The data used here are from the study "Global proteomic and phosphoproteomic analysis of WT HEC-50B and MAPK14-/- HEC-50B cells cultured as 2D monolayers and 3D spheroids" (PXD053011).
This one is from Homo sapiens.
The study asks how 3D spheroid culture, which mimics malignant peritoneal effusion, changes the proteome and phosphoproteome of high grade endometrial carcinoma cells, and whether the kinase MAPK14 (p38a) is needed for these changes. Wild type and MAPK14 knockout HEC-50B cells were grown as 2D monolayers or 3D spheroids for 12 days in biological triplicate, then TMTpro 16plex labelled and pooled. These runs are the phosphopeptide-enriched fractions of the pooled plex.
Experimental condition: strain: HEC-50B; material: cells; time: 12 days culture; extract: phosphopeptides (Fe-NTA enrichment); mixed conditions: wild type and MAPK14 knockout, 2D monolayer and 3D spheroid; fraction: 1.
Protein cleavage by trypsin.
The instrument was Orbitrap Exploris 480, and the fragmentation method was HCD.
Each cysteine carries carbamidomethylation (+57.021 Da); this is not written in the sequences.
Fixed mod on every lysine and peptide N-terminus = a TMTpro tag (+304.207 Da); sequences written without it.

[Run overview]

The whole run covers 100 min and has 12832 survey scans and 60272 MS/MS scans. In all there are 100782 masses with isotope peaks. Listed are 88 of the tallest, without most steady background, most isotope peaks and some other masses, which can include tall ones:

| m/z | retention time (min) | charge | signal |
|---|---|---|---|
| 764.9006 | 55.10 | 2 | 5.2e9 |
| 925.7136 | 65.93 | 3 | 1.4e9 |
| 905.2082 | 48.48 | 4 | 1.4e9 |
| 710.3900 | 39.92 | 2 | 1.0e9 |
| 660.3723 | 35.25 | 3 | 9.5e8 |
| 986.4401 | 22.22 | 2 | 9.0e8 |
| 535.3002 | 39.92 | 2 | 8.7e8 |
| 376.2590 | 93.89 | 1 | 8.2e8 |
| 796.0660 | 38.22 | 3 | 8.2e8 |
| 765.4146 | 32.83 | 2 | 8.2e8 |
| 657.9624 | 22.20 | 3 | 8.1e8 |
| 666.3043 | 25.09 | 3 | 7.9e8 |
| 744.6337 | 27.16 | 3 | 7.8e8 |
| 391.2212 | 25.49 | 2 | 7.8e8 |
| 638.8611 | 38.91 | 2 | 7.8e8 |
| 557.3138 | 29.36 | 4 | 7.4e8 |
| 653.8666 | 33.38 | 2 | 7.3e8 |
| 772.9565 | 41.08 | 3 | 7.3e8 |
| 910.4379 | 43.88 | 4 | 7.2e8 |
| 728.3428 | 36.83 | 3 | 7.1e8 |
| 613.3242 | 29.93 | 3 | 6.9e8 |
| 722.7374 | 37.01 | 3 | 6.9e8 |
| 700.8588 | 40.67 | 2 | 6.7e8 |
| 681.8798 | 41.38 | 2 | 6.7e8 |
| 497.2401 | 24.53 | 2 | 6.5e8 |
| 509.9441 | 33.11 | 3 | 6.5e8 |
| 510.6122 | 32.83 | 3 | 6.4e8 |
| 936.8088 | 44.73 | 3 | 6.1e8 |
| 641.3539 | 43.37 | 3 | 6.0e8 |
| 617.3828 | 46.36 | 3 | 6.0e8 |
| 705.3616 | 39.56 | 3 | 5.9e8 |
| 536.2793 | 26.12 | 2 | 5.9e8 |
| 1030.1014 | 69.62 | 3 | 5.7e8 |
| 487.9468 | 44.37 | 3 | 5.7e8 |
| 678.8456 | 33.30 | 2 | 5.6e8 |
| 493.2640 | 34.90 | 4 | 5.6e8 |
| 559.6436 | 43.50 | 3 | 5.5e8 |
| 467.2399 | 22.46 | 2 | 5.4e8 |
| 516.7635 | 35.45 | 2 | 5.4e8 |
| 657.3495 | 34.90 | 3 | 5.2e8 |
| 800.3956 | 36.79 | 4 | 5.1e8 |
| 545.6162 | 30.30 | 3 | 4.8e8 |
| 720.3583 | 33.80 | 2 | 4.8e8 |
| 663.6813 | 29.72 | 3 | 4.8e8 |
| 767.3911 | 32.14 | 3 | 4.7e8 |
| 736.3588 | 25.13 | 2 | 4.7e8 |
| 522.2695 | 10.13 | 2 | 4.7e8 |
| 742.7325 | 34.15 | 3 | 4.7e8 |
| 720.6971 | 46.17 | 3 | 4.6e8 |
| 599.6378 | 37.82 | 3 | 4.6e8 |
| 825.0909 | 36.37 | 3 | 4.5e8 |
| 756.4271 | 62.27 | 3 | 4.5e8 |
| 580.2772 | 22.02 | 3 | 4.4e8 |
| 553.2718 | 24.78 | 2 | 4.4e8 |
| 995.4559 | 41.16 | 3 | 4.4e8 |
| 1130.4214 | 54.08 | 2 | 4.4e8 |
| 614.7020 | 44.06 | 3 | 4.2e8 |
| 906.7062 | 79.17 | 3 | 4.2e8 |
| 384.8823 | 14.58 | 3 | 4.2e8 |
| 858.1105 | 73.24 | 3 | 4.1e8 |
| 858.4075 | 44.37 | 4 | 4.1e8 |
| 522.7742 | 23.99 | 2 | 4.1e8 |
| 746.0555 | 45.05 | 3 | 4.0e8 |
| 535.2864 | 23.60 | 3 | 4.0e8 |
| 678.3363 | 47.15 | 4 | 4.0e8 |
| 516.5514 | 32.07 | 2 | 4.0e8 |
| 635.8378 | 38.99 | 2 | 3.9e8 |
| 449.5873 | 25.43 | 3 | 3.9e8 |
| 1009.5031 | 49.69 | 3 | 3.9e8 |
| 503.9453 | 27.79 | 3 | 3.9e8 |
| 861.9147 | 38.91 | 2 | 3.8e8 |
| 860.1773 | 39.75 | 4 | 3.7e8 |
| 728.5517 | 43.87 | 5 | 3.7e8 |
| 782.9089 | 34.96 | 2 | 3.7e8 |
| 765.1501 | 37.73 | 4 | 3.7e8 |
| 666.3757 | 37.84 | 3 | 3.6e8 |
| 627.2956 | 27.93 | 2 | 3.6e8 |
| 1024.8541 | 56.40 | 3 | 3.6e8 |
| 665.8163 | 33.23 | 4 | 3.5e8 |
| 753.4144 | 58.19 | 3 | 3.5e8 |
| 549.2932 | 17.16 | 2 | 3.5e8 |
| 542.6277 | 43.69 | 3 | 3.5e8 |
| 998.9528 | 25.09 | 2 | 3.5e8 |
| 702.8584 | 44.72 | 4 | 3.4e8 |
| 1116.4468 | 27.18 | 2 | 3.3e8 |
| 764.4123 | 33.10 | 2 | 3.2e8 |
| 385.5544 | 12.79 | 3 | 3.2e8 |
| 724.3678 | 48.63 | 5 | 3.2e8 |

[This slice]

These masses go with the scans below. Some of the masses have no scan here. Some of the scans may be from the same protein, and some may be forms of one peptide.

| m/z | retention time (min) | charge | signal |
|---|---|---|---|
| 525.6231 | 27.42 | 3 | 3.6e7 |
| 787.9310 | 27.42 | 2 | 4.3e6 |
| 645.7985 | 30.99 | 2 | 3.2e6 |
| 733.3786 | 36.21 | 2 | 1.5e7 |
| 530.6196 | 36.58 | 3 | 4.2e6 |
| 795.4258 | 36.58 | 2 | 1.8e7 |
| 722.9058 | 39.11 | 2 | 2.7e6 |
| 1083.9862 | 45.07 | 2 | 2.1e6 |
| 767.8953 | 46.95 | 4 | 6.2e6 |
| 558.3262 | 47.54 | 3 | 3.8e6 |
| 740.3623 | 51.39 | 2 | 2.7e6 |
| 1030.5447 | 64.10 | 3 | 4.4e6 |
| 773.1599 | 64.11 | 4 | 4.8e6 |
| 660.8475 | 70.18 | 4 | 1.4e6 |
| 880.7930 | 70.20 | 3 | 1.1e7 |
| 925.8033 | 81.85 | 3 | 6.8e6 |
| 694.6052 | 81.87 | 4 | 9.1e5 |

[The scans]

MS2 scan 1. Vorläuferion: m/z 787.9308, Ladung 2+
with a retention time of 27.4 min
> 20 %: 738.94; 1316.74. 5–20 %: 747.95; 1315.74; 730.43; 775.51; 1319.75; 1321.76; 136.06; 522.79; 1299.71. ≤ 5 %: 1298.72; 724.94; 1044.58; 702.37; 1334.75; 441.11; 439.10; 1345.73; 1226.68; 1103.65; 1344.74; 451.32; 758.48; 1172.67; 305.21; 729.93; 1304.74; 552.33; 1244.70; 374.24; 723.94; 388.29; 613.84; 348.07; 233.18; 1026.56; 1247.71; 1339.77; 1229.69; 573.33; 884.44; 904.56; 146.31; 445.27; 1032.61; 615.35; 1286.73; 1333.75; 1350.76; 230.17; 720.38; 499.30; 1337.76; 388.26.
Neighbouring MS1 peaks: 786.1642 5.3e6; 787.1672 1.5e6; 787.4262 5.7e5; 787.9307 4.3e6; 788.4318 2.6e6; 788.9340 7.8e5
ID: S(ph)AQEPARK
Confidence: 0.99
Peak labels: 451.32 y1 | 775.51 y4 | 388.26 y4++ | 904.56 y5 | 1032.61 y6 | 1103.65 y7 | 552.33 y7++ | 758.48 y4-NH3 | 445.27 b2-H3PO4 | 573.33 b3-H3PO4 | 702.37 b4-H3PO4 | 1026.56 b7-H3PO4 | 738.94 precursor-H3PO4++ | 305.21 cleaved tag

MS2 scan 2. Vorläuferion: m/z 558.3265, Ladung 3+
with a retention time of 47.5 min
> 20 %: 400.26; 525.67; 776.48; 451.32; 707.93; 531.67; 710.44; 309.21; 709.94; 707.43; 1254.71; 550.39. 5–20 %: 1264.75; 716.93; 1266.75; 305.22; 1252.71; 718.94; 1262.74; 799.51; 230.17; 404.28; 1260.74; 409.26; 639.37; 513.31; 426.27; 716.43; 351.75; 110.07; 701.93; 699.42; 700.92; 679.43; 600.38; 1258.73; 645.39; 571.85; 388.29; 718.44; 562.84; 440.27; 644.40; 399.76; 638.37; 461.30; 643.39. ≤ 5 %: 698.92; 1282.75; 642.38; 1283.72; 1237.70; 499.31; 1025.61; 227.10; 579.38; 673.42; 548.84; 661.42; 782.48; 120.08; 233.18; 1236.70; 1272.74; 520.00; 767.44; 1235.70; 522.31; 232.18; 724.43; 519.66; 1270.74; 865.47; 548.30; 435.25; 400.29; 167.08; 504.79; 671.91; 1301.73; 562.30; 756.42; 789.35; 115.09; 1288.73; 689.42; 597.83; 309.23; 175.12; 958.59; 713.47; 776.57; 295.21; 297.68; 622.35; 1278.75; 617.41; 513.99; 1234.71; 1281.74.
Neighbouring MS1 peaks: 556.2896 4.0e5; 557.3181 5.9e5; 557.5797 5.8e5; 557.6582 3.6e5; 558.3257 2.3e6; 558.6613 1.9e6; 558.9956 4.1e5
ID: VGRLS(ph)PEVK
Confidence: 0.99
Peak labels: 451.32 y1 | 550.39 y2 | 679.43 y3 | 776.48 y4 | 404.28 b1 | 461.30 b2 | 617.41 b3 | 309.21 b3++ | 562.30 b7++ | 661.42 y3-H2O | 958.59 y6-H3PO4 | 597.83 y7-H2O++ | 600.38 b3-NH3 | 713.47 b4-NH3 | 799.51 b5-H3PO4 | 400.26 b5-H3PO4++ | 1025.61 b7-H3PO4 | 513.31 b7-H3PO4++ | 562.84 b8-H3PO4++ | 525.67 precursor-H3PO4+++ | 305.22 cleaved tag

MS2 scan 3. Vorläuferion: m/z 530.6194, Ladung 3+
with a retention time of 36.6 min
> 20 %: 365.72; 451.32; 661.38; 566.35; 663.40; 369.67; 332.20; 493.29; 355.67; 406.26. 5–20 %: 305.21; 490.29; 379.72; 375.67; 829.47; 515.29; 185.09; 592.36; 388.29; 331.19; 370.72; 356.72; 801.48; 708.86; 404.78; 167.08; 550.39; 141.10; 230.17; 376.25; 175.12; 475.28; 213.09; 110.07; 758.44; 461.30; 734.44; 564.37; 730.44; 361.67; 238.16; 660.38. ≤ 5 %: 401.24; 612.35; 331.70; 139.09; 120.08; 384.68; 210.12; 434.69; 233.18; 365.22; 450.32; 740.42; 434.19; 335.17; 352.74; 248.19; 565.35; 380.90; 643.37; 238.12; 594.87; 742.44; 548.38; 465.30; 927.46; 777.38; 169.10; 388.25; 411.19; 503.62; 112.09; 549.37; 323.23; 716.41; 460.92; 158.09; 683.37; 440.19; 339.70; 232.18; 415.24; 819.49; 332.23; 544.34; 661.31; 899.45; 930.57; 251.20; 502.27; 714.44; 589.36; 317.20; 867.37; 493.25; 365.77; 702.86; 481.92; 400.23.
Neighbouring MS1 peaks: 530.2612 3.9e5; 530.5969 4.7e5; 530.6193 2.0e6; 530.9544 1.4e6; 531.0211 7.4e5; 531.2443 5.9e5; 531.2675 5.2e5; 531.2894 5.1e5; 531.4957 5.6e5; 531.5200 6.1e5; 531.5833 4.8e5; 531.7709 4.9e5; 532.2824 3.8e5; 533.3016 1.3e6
ID: TSVS(ph)PAPDK
Confidence: 0.99
Peak labels: 451.32 y1 | 566.35 y2 | 663.40 y3 | 332.20 y3++ | 734.44 y4 | 406.26 b1 | 493.29 b2 | 592.36 b3 | 927.46 b6 | 475.28 b2-H2O | 661.38 b4-H3PO4 | 758.44 b5-H3PO4 | 829.47 b6-H3PO4 | 465.30 a2 | 564.37 a3 | 899.45 a6 | 141.10 internal PA-CO | 169.10 internal PA | 185.09 internal PD-CO | 213.09 internal PD | 305.21 cleaved tag

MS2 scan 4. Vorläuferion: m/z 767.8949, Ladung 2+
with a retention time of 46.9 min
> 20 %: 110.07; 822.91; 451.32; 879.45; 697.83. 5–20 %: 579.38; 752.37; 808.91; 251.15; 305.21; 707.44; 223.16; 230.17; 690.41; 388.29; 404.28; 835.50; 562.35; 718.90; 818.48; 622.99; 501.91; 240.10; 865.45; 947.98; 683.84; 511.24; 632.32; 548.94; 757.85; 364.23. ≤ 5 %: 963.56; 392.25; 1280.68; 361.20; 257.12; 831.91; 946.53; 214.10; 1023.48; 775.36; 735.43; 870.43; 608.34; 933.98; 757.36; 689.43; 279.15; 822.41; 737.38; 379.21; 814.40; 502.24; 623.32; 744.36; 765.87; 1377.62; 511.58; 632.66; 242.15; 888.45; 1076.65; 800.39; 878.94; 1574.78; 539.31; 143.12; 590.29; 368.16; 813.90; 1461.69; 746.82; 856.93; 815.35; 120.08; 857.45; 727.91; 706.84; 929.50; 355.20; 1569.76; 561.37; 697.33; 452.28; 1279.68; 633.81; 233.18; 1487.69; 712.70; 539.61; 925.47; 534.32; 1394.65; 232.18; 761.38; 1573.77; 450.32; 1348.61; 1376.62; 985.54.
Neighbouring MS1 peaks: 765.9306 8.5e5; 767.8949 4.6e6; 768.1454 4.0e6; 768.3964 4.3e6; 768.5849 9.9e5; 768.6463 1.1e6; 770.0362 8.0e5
ID: FSYSS(ph)QK
Confidence: 0.60
Runners-up: FSYSQS(ph)K (prob. 0.10); FSYS(ph)QSK (prob. 0.05)
Peak labels (best match): 451.32 y1 | 579.38 y2 | 452.28 b1 | 539.31 b2 | 561.37 y2-H2O | 562.35 y2-NH3 | 735.43 y4-H3PO4 | 985.54 y6-H3PO4 | 718.90 precursor-H3PO4++ | 120.08 F immonium | 305.21 cleaved tag

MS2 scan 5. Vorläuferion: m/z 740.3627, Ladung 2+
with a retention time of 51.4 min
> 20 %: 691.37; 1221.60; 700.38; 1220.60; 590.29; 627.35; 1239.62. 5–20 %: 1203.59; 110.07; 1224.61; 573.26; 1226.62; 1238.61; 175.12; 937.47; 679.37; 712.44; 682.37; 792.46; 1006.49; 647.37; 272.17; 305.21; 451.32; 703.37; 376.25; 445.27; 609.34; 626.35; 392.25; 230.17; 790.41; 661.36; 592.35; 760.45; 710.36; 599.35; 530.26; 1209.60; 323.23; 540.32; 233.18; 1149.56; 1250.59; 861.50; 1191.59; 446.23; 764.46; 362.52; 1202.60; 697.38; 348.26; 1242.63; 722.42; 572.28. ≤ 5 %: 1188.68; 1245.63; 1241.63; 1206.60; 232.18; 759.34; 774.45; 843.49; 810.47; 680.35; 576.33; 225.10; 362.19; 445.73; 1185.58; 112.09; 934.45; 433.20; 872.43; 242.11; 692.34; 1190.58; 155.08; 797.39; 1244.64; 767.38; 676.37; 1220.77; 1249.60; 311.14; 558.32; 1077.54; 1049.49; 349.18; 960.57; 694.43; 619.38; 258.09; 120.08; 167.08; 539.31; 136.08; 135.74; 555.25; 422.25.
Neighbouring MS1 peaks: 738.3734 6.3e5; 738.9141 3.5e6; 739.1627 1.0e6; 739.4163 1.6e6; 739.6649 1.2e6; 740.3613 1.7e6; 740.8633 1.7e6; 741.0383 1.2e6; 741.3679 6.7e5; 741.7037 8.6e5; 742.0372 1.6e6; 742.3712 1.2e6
ID: AS(ph)FSIPGSSSR
Confidence: 0.99
Peak labels: 175.12 y1 | 349.18 y3 | 590.29 y6 | 703.37 y7 | 790.41 y8 | 937.47 y9 | 376.25 b1 | 572.28 y6-H2O | 573.26 y6-NH3 | 1006.49 y10-H3PO4 | 445.27 b2-H3PO4 | 592.35 b3-H3PO4 | 679.37 b4-H3PO4 | 759.34 b4-H2O | 792.46 b5-H3PO4 | 872.43 b5-H2O | 348.26 a1 | 691.37 precursor-H3PO4++ | 242.11 internal PGS | 112.09 R-NH3 immonium | 120.08 F immonium | 305.21 cleaved tag

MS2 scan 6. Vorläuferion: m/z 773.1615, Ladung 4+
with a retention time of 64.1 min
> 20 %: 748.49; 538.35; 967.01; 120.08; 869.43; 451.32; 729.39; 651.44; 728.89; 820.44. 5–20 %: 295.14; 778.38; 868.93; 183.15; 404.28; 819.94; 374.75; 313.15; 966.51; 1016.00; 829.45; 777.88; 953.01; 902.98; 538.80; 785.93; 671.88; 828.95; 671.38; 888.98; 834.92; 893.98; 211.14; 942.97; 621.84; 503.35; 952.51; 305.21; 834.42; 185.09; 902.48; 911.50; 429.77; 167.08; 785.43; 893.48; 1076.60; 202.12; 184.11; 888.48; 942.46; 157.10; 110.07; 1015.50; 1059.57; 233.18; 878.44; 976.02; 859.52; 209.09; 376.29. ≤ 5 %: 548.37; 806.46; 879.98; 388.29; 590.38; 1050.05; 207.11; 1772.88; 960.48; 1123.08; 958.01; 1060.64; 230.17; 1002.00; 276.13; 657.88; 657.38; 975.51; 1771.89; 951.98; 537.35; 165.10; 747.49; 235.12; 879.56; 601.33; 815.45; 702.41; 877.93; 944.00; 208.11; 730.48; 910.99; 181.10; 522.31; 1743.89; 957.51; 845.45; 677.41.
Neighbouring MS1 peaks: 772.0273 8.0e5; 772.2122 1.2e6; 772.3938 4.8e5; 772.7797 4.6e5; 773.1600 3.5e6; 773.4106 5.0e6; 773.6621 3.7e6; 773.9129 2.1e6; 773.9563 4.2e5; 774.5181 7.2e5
ID: VVSSEGGRPS(ph)VDLSFQPSQPLSK
Confidence: 0.99
Peak labels: 451.32 y1 | 538.35 y2 | 651.44 y3 | 748.49 y4 | 374.75 y4++ | 1060.64 y7 | 404.28 b1 | 503.35 b2 | 590.38 b3 | 677.41 b4 | 806.46 b5 | 1076.60 b8 | 538.80 b8++ | 777.88 b12++ | 834.42 b13++ | 877.93 b14++ | 1015.50 b16++ | 730.48 y4-H2O | 859.52 y5-NH3 | 429.77 y5-H2O++ | 522.31 y7-NH3++ | 1059.57 b8-NH3 | 621.84 b10-H3PO4++ | 671.38 b11-H3PO4++ | 728.89 b12-H3PO4++ | 785.43 b13-H3PO4++ | 828.95 b14-H3PO4++ | 868.93 b14-H2O++ | 942.46 b15-H2O++ | 942.97 b15-NH3++ | 966.51 b16-H3PO4++ | 376.29 a1 | 157.10 internal PS-CO | 167.08 internal PS-H2O | 183.15 internal PL-CO | 185.09 internal PS | 211.14 internal PL | 276.13 internal FQ | 295.14 internal QPS-H2O | 313.15 internal QPS | 120.08 F immonium | 305.21 cleaved tag | 671.88 b11-H3PO4++ M+1 | 729.39 b12-H3PO4++ M+1 | 778.38 b12++ M+1 | 785.93 b13-H3PO4++ M+1 | 829.45 b14-H3PO4++ M+1 | 834.92 b13++ M+1 | 869.43 b14-H2O++ M+1 | 878.44 b14++ M+1

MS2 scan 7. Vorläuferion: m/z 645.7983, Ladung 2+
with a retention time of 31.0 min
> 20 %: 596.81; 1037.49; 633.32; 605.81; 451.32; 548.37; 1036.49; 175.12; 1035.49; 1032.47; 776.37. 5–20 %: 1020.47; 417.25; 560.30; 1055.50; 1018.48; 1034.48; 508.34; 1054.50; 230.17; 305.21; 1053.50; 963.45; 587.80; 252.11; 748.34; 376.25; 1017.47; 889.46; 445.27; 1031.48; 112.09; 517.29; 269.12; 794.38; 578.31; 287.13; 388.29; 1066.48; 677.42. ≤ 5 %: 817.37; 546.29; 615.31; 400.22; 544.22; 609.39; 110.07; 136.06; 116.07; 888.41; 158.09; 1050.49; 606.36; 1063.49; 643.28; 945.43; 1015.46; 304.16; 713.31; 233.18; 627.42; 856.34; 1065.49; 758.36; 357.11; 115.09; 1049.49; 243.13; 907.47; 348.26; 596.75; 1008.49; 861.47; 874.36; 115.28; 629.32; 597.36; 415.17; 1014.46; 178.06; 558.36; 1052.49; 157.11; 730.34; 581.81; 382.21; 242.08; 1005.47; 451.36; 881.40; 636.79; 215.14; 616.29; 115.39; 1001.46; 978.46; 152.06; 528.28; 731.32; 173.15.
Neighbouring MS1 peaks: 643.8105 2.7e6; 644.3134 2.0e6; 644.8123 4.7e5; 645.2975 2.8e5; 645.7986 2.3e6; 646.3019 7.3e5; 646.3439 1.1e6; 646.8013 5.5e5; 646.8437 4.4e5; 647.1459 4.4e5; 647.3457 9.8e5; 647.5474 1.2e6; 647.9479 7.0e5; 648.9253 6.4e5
ID: AS(ph)DSELER
Confidence: 0.99
Peak labels: 175.12 y1 | 304.16 y2 | 417.25 y3 | 546.29 y4 | 633.32 y5 | 748.34 y6 | 376.25 b1 | 874.36 b5 | 157.11 y1-H2O | 158.09 y1-NH3 | 287.13 y2-NH3 | 400.22 y3-NH3 | 528.28 y4-H2O | 615.31 y5-H2O | 616.29 y5-NH3 | 730.34 y6-H2O | 731.32 y6-NH3 | 817.37 y7-H3PO4 | 445.27 b2-H3PO4 | 560.30 b3-H3PO4 | 776.37 b5-H3PO4 | 856.34 b5-H2O | 889.46 b6-H3PO4 | 348.26 a1 | 596.81 precursor-H3PO4++ | 636.79 precursor-H2O++ | 112.09 R-NH3 immonium | 305.21 cleaved tag

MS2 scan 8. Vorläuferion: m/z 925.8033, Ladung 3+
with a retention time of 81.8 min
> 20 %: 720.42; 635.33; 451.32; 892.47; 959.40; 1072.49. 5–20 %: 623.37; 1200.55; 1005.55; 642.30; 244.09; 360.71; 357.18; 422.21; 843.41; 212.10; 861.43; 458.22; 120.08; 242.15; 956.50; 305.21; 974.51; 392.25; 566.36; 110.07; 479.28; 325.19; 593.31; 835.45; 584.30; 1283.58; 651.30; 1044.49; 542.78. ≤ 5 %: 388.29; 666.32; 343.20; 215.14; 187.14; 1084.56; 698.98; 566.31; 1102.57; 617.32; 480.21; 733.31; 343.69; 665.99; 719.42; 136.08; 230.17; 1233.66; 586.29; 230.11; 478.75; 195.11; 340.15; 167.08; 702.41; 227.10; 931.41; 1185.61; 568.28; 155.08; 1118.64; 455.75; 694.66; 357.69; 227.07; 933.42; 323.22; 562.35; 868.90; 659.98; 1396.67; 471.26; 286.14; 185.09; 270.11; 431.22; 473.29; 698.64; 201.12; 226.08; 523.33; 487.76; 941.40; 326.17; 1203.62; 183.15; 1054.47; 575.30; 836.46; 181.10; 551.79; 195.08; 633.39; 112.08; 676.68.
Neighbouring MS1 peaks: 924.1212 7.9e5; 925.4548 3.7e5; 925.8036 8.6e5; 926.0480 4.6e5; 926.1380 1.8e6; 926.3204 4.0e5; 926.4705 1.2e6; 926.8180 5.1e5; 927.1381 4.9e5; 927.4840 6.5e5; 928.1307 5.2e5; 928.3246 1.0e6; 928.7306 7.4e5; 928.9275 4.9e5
ID: SSSS(ph)PELQTLQDILGDPGDK
Confidence: 0.98
Peak labels: 451.32 y1 | 623.37 y3 | 720.42 y4 | 360.71 y4++ | 835.45 y5 | 892.47 y6 | 1005.55 y7 | 1118.64 y8 | 1233.66 y9 | 392.25 b1 | 479.28 b2 | 566.31 b3 | 733.31 b4 | 959.40 b6 | 1072.49 b7 | 1200.55 b8 | 702.41 y4-H2O | 635.33 b4-H3PO4 | 861.43 b6-H3PO4 | 941.40 b6-H2O | 974.51 b7-H3PO4 | 1054.47 b7-H2O | 1102.57 b8-H3PO4 | 1203.62 b9-H3PO4 | 1283.58 b9-H2O | 1396.67 b10-H2O | 931.41 a6 | 1044.49 a7 | 155.08 internal PG | 187.14 internal TL-CO | 212.10 internal QT-H2O | 215.14 internal TL | 227.10 internal PE | 230.11 internal QT | 242.15 internal LQ | 244.09 internal QD | 270.11 internal GDP | 286.14 internal LGD | 325.19 internal LQT-H2O | 343.20 internal LQT | 357.18 internal LQD | 458.22 internal TLQD | 471.26 internal QTLQ | 305.21 cleaved tag

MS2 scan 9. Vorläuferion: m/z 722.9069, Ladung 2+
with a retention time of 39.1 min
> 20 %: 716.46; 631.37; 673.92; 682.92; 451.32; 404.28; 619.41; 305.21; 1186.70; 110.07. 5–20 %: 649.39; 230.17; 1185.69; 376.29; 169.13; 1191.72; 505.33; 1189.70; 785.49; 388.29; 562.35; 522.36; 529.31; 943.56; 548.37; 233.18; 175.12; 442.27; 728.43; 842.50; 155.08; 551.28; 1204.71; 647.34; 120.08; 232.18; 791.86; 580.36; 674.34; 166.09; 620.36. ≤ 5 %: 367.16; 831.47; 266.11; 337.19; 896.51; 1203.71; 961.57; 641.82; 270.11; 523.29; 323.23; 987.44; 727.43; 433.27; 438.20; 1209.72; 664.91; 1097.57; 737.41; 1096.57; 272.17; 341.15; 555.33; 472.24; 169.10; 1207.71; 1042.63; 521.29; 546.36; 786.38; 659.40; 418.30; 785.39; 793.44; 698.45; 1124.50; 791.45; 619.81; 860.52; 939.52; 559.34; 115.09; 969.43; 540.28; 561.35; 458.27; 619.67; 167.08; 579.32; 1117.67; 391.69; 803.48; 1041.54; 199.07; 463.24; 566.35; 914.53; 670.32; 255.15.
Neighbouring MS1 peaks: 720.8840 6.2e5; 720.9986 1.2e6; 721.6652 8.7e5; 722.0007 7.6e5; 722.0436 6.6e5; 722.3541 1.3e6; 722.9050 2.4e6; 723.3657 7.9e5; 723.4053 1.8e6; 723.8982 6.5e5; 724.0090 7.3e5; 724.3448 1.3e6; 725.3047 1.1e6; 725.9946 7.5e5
ID: VTGS(ph)PPAK
Confidence: 0.99
Peak labels: 451.32 y1 | 522.36 y2 | 619.41 y3 | 716.46 y4 | 1041.54 y7 | 404.28 b1 | 505.33 b2 | 562.35 b3 | 698.45 y4-H2O | 785.49 y5-H3PO4 | 842.50 y6-H3PO4 | 631.37 b4-H3PO4 | 728.43 b5-H3PO4 | 896.51 b7-H3PO4 | 376.29 a1 | 673.92 precursor-H3PO4++ | 169.10 internal PA | 305.21 cleaved tag

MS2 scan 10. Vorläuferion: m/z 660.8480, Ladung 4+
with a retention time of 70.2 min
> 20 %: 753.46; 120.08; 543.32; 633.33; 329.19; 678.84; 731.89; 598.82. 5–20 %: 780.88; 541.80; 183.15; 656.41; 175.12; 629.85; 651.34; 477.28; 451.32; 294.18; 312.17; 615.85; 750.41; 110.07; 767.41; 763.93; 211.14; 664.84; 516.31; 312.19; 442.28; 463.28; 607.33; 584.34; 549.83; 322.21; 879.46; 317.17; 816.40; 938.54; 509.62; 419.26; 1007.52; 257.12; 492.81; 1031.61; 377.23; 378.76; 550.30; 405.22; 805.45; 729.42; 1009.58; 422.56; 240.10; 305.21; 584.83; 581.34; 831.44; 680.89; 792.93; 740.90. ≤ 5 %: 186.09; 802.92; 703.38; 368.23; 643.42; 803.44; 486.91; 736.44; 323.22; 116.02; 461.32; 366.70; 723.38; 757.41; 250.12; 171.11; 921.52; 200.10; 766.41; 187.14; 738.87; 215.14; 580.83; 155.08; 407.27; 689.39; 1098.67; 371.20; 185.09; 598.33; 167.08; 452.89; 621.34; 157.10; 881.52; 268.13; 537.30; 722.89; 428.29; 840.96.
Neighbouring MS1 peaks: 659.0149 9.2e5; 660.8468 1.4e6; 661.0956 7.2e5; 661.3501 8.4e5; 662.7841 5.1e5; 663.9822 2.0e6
ID: RIS(ph)IVENCFGAAGQPLTIPGR
Confidence: 0.99
Peak labels: 175.12 y1 | 329.19 y3 | 442.28 y4 | 543.32 y5 | 656.41 y6 | 753.46 y7 | 377.23 y7++ | 881.52 y8 | 938.54 y9 | 1009.58 y10 | 461.32 b1 | 371.20 b3++ | 477.28 b5++ | 541.80 b6++ | 598.82 b7++ | 678.84 b8++ | 780.88 b10++ | 816.40 b11++ | 312.17 y3-NH3 | 368.23 y7-H2O++ | 921.52 y9-NH3 | 643.42 b3-H3PO4 | 723.38 b3-H2O | 322.21 b3-H3PO4++ | 378.76 b4-H3PO4++ | 428.29 b5-H3PO4++ | 492.81 b6-H3PO4++ | 1098.67 b7-H3PO4 | 549.83 b7-H3PO4++ | 629.85 b8-H3PO4++ | 703.38 b9-H3PO4++ | 731.89 b10-H3PO4++ | 767.41 b11-H3PO4++ | 802.92 b12-H3PO4++ | 831.44 b13-H3PO4++ | 155.08 internal PG | 183.15 internal PL-CO | 186.09 internal GQ | 187.14 internal LT-CO | 200.10 internal GAA | 211.14 internal PL | 215.14 internal LT | 257.12 internal AGQ | 294.18 internal PLT-H2O | 312.19 internal PLT | 120.08 F immonium | 305.21 cleaved tag

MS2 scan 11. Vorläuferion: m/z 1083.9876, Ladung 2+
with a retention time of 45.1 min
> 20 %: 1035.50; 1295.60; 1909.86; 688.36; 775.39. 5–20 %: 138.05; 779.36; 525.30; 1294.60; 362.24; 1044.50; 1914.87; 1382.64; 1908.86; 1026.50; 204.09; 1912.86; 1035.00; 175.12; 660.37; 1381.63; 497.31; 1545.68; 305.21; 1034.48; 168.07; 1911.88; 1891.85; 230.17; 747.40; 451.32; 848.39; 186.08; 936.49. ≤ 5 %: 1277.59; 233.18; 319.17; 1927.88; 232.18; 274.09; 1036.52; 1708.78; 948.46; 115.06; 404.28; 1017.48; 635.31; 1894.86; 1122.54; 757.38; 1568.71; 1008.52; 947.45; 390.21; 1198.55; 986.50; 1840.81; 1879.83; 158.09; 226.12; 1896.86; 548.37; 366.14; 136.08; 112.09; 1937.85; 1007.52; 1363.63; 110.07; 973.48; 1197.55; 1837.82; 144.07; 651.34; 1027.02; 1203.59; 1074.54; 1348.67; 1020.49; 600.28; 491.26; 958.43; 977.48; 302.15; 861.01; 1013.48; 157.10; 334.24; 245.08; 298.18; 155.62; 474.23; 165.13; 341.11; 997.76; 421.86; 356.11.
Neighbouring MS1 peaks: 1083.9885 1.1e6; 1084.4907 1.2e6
ID: GYYSPYSVS(ph)GSGSTAGSR
Confidence: 0.95
Peak labels: 175.12 y1 | 319.17 y3 | 390.21 y4 | 491.26 y5 | 635.31 y7 | 779.36 y9 | 362.24 b1 | 525.30 b2 | 688.36 b3 | 775.39 b4 | 1122.54 b7 | 158.09 y1-NH3 | 302.15 y3-NH3 | 474.23 y5-NH3 | 848.39 y10-H3PO4 | 947.45 y11-H3PO4 | 1034.48 y12-H3PO4 | 1197.55 y13-H3PO4 | 1294.60 y14-H3PO4 | 1381.63 y15-H3PO4 | 757.38 b4-H2O | 334.24 a1 | 497.31 a2 | 660.37 a3 | 747.40 a4 | 1035.00 precursor-H3PO4++ | 112.09 R-NH3 immonium | 136.08 Y immonium | 305.21 cleaved tag | 1198.55 y13-H3PO4 M+1 | 1382.64 y15-H3PO4 M+1

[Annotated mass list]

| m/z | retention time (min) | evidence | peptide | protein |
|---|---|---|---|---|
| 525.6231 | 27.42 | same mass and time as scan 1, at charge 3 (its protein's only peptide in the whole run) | S(ph)AQEPARK | DNAJB1 (rests on one peptide) |
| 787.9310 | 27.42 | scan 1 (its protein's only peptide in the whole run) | S(ph)AQEPARK | DNAJB1 (rests on one peptide) |
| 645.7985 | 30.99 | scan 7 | AS(ph)DSELER | PLEC |
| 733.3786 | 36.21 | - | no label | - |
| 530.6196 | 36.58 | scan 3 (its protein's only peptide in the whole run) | TSVS(ph)PAPDK | ZNF217 (rests on one peptide) |
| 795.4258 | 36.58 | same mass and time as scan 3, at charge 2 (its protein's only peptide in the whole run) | TSVS(ph)PAPDK | ZNF217 (rests on one peptide) |
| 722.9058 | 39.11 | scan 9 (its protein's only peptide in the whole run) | VTGS(ph)PPAK | ZNF217 (rests on one peptide) |
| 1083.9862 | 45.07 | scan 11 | GYYSPYSVS(ph)GSGSTAGSR | PLEC |
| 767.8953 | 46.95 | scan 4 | FSYSS(ph)QK (uncertain) | - |
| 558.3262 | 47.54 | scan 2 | VGRLS(ph)PEVK | TSC2 |
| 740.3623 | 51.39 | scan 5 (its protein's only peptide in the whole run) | AS(ph)FSIPGSSSR | ITPR3 (rests on one peptide) |
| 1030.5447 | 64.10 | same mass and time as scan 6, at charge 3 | VVSSEGGRPS(ph)VDLSFQPSQPLSK | TSC2 |
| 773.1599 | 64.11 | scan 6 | VVSSEGGRPS(ph)VDLSFQPSQPLSK | TSC2 |
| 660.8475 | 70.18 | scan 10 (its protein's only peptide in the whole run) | RIS(ph)IVENCFGAAGQPLTIPGR | PLEKHF2 (rests on one peptide) |
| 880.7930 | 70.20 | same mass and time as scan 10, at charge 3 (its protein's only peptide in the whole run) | RIS(ph)IVENCFGAAGQPLTIPGR | PLEKHF2 (rests on one peptide) |
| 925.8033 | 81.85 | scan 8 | SSSS(ph)PELQTLQDILGDPGDK | TSC2 |
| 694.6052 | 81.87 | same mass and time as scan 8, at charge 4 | SSSS(ph)PELQTLQDILGDPGDK | TSC2 |

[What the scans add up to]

- Scans 2, 6 and 8: 3 peptides of Tuberin (TSC2, P49815). These scans cover residues 1362-1404 and 1407-1415 of its 1807 residues.
- Scans 3 and 9: 2 peptides of Zinc finger protein 217 (ZNF217, O75362). These scans cover residues 567-574 and 845-853 of its 1048 residues.
- Scans 7 and 11: 2 peptides of Plectin (PLEC, Q15149). These scans cover residues 2038-2045 and 4610-4627 of its 4684 residues.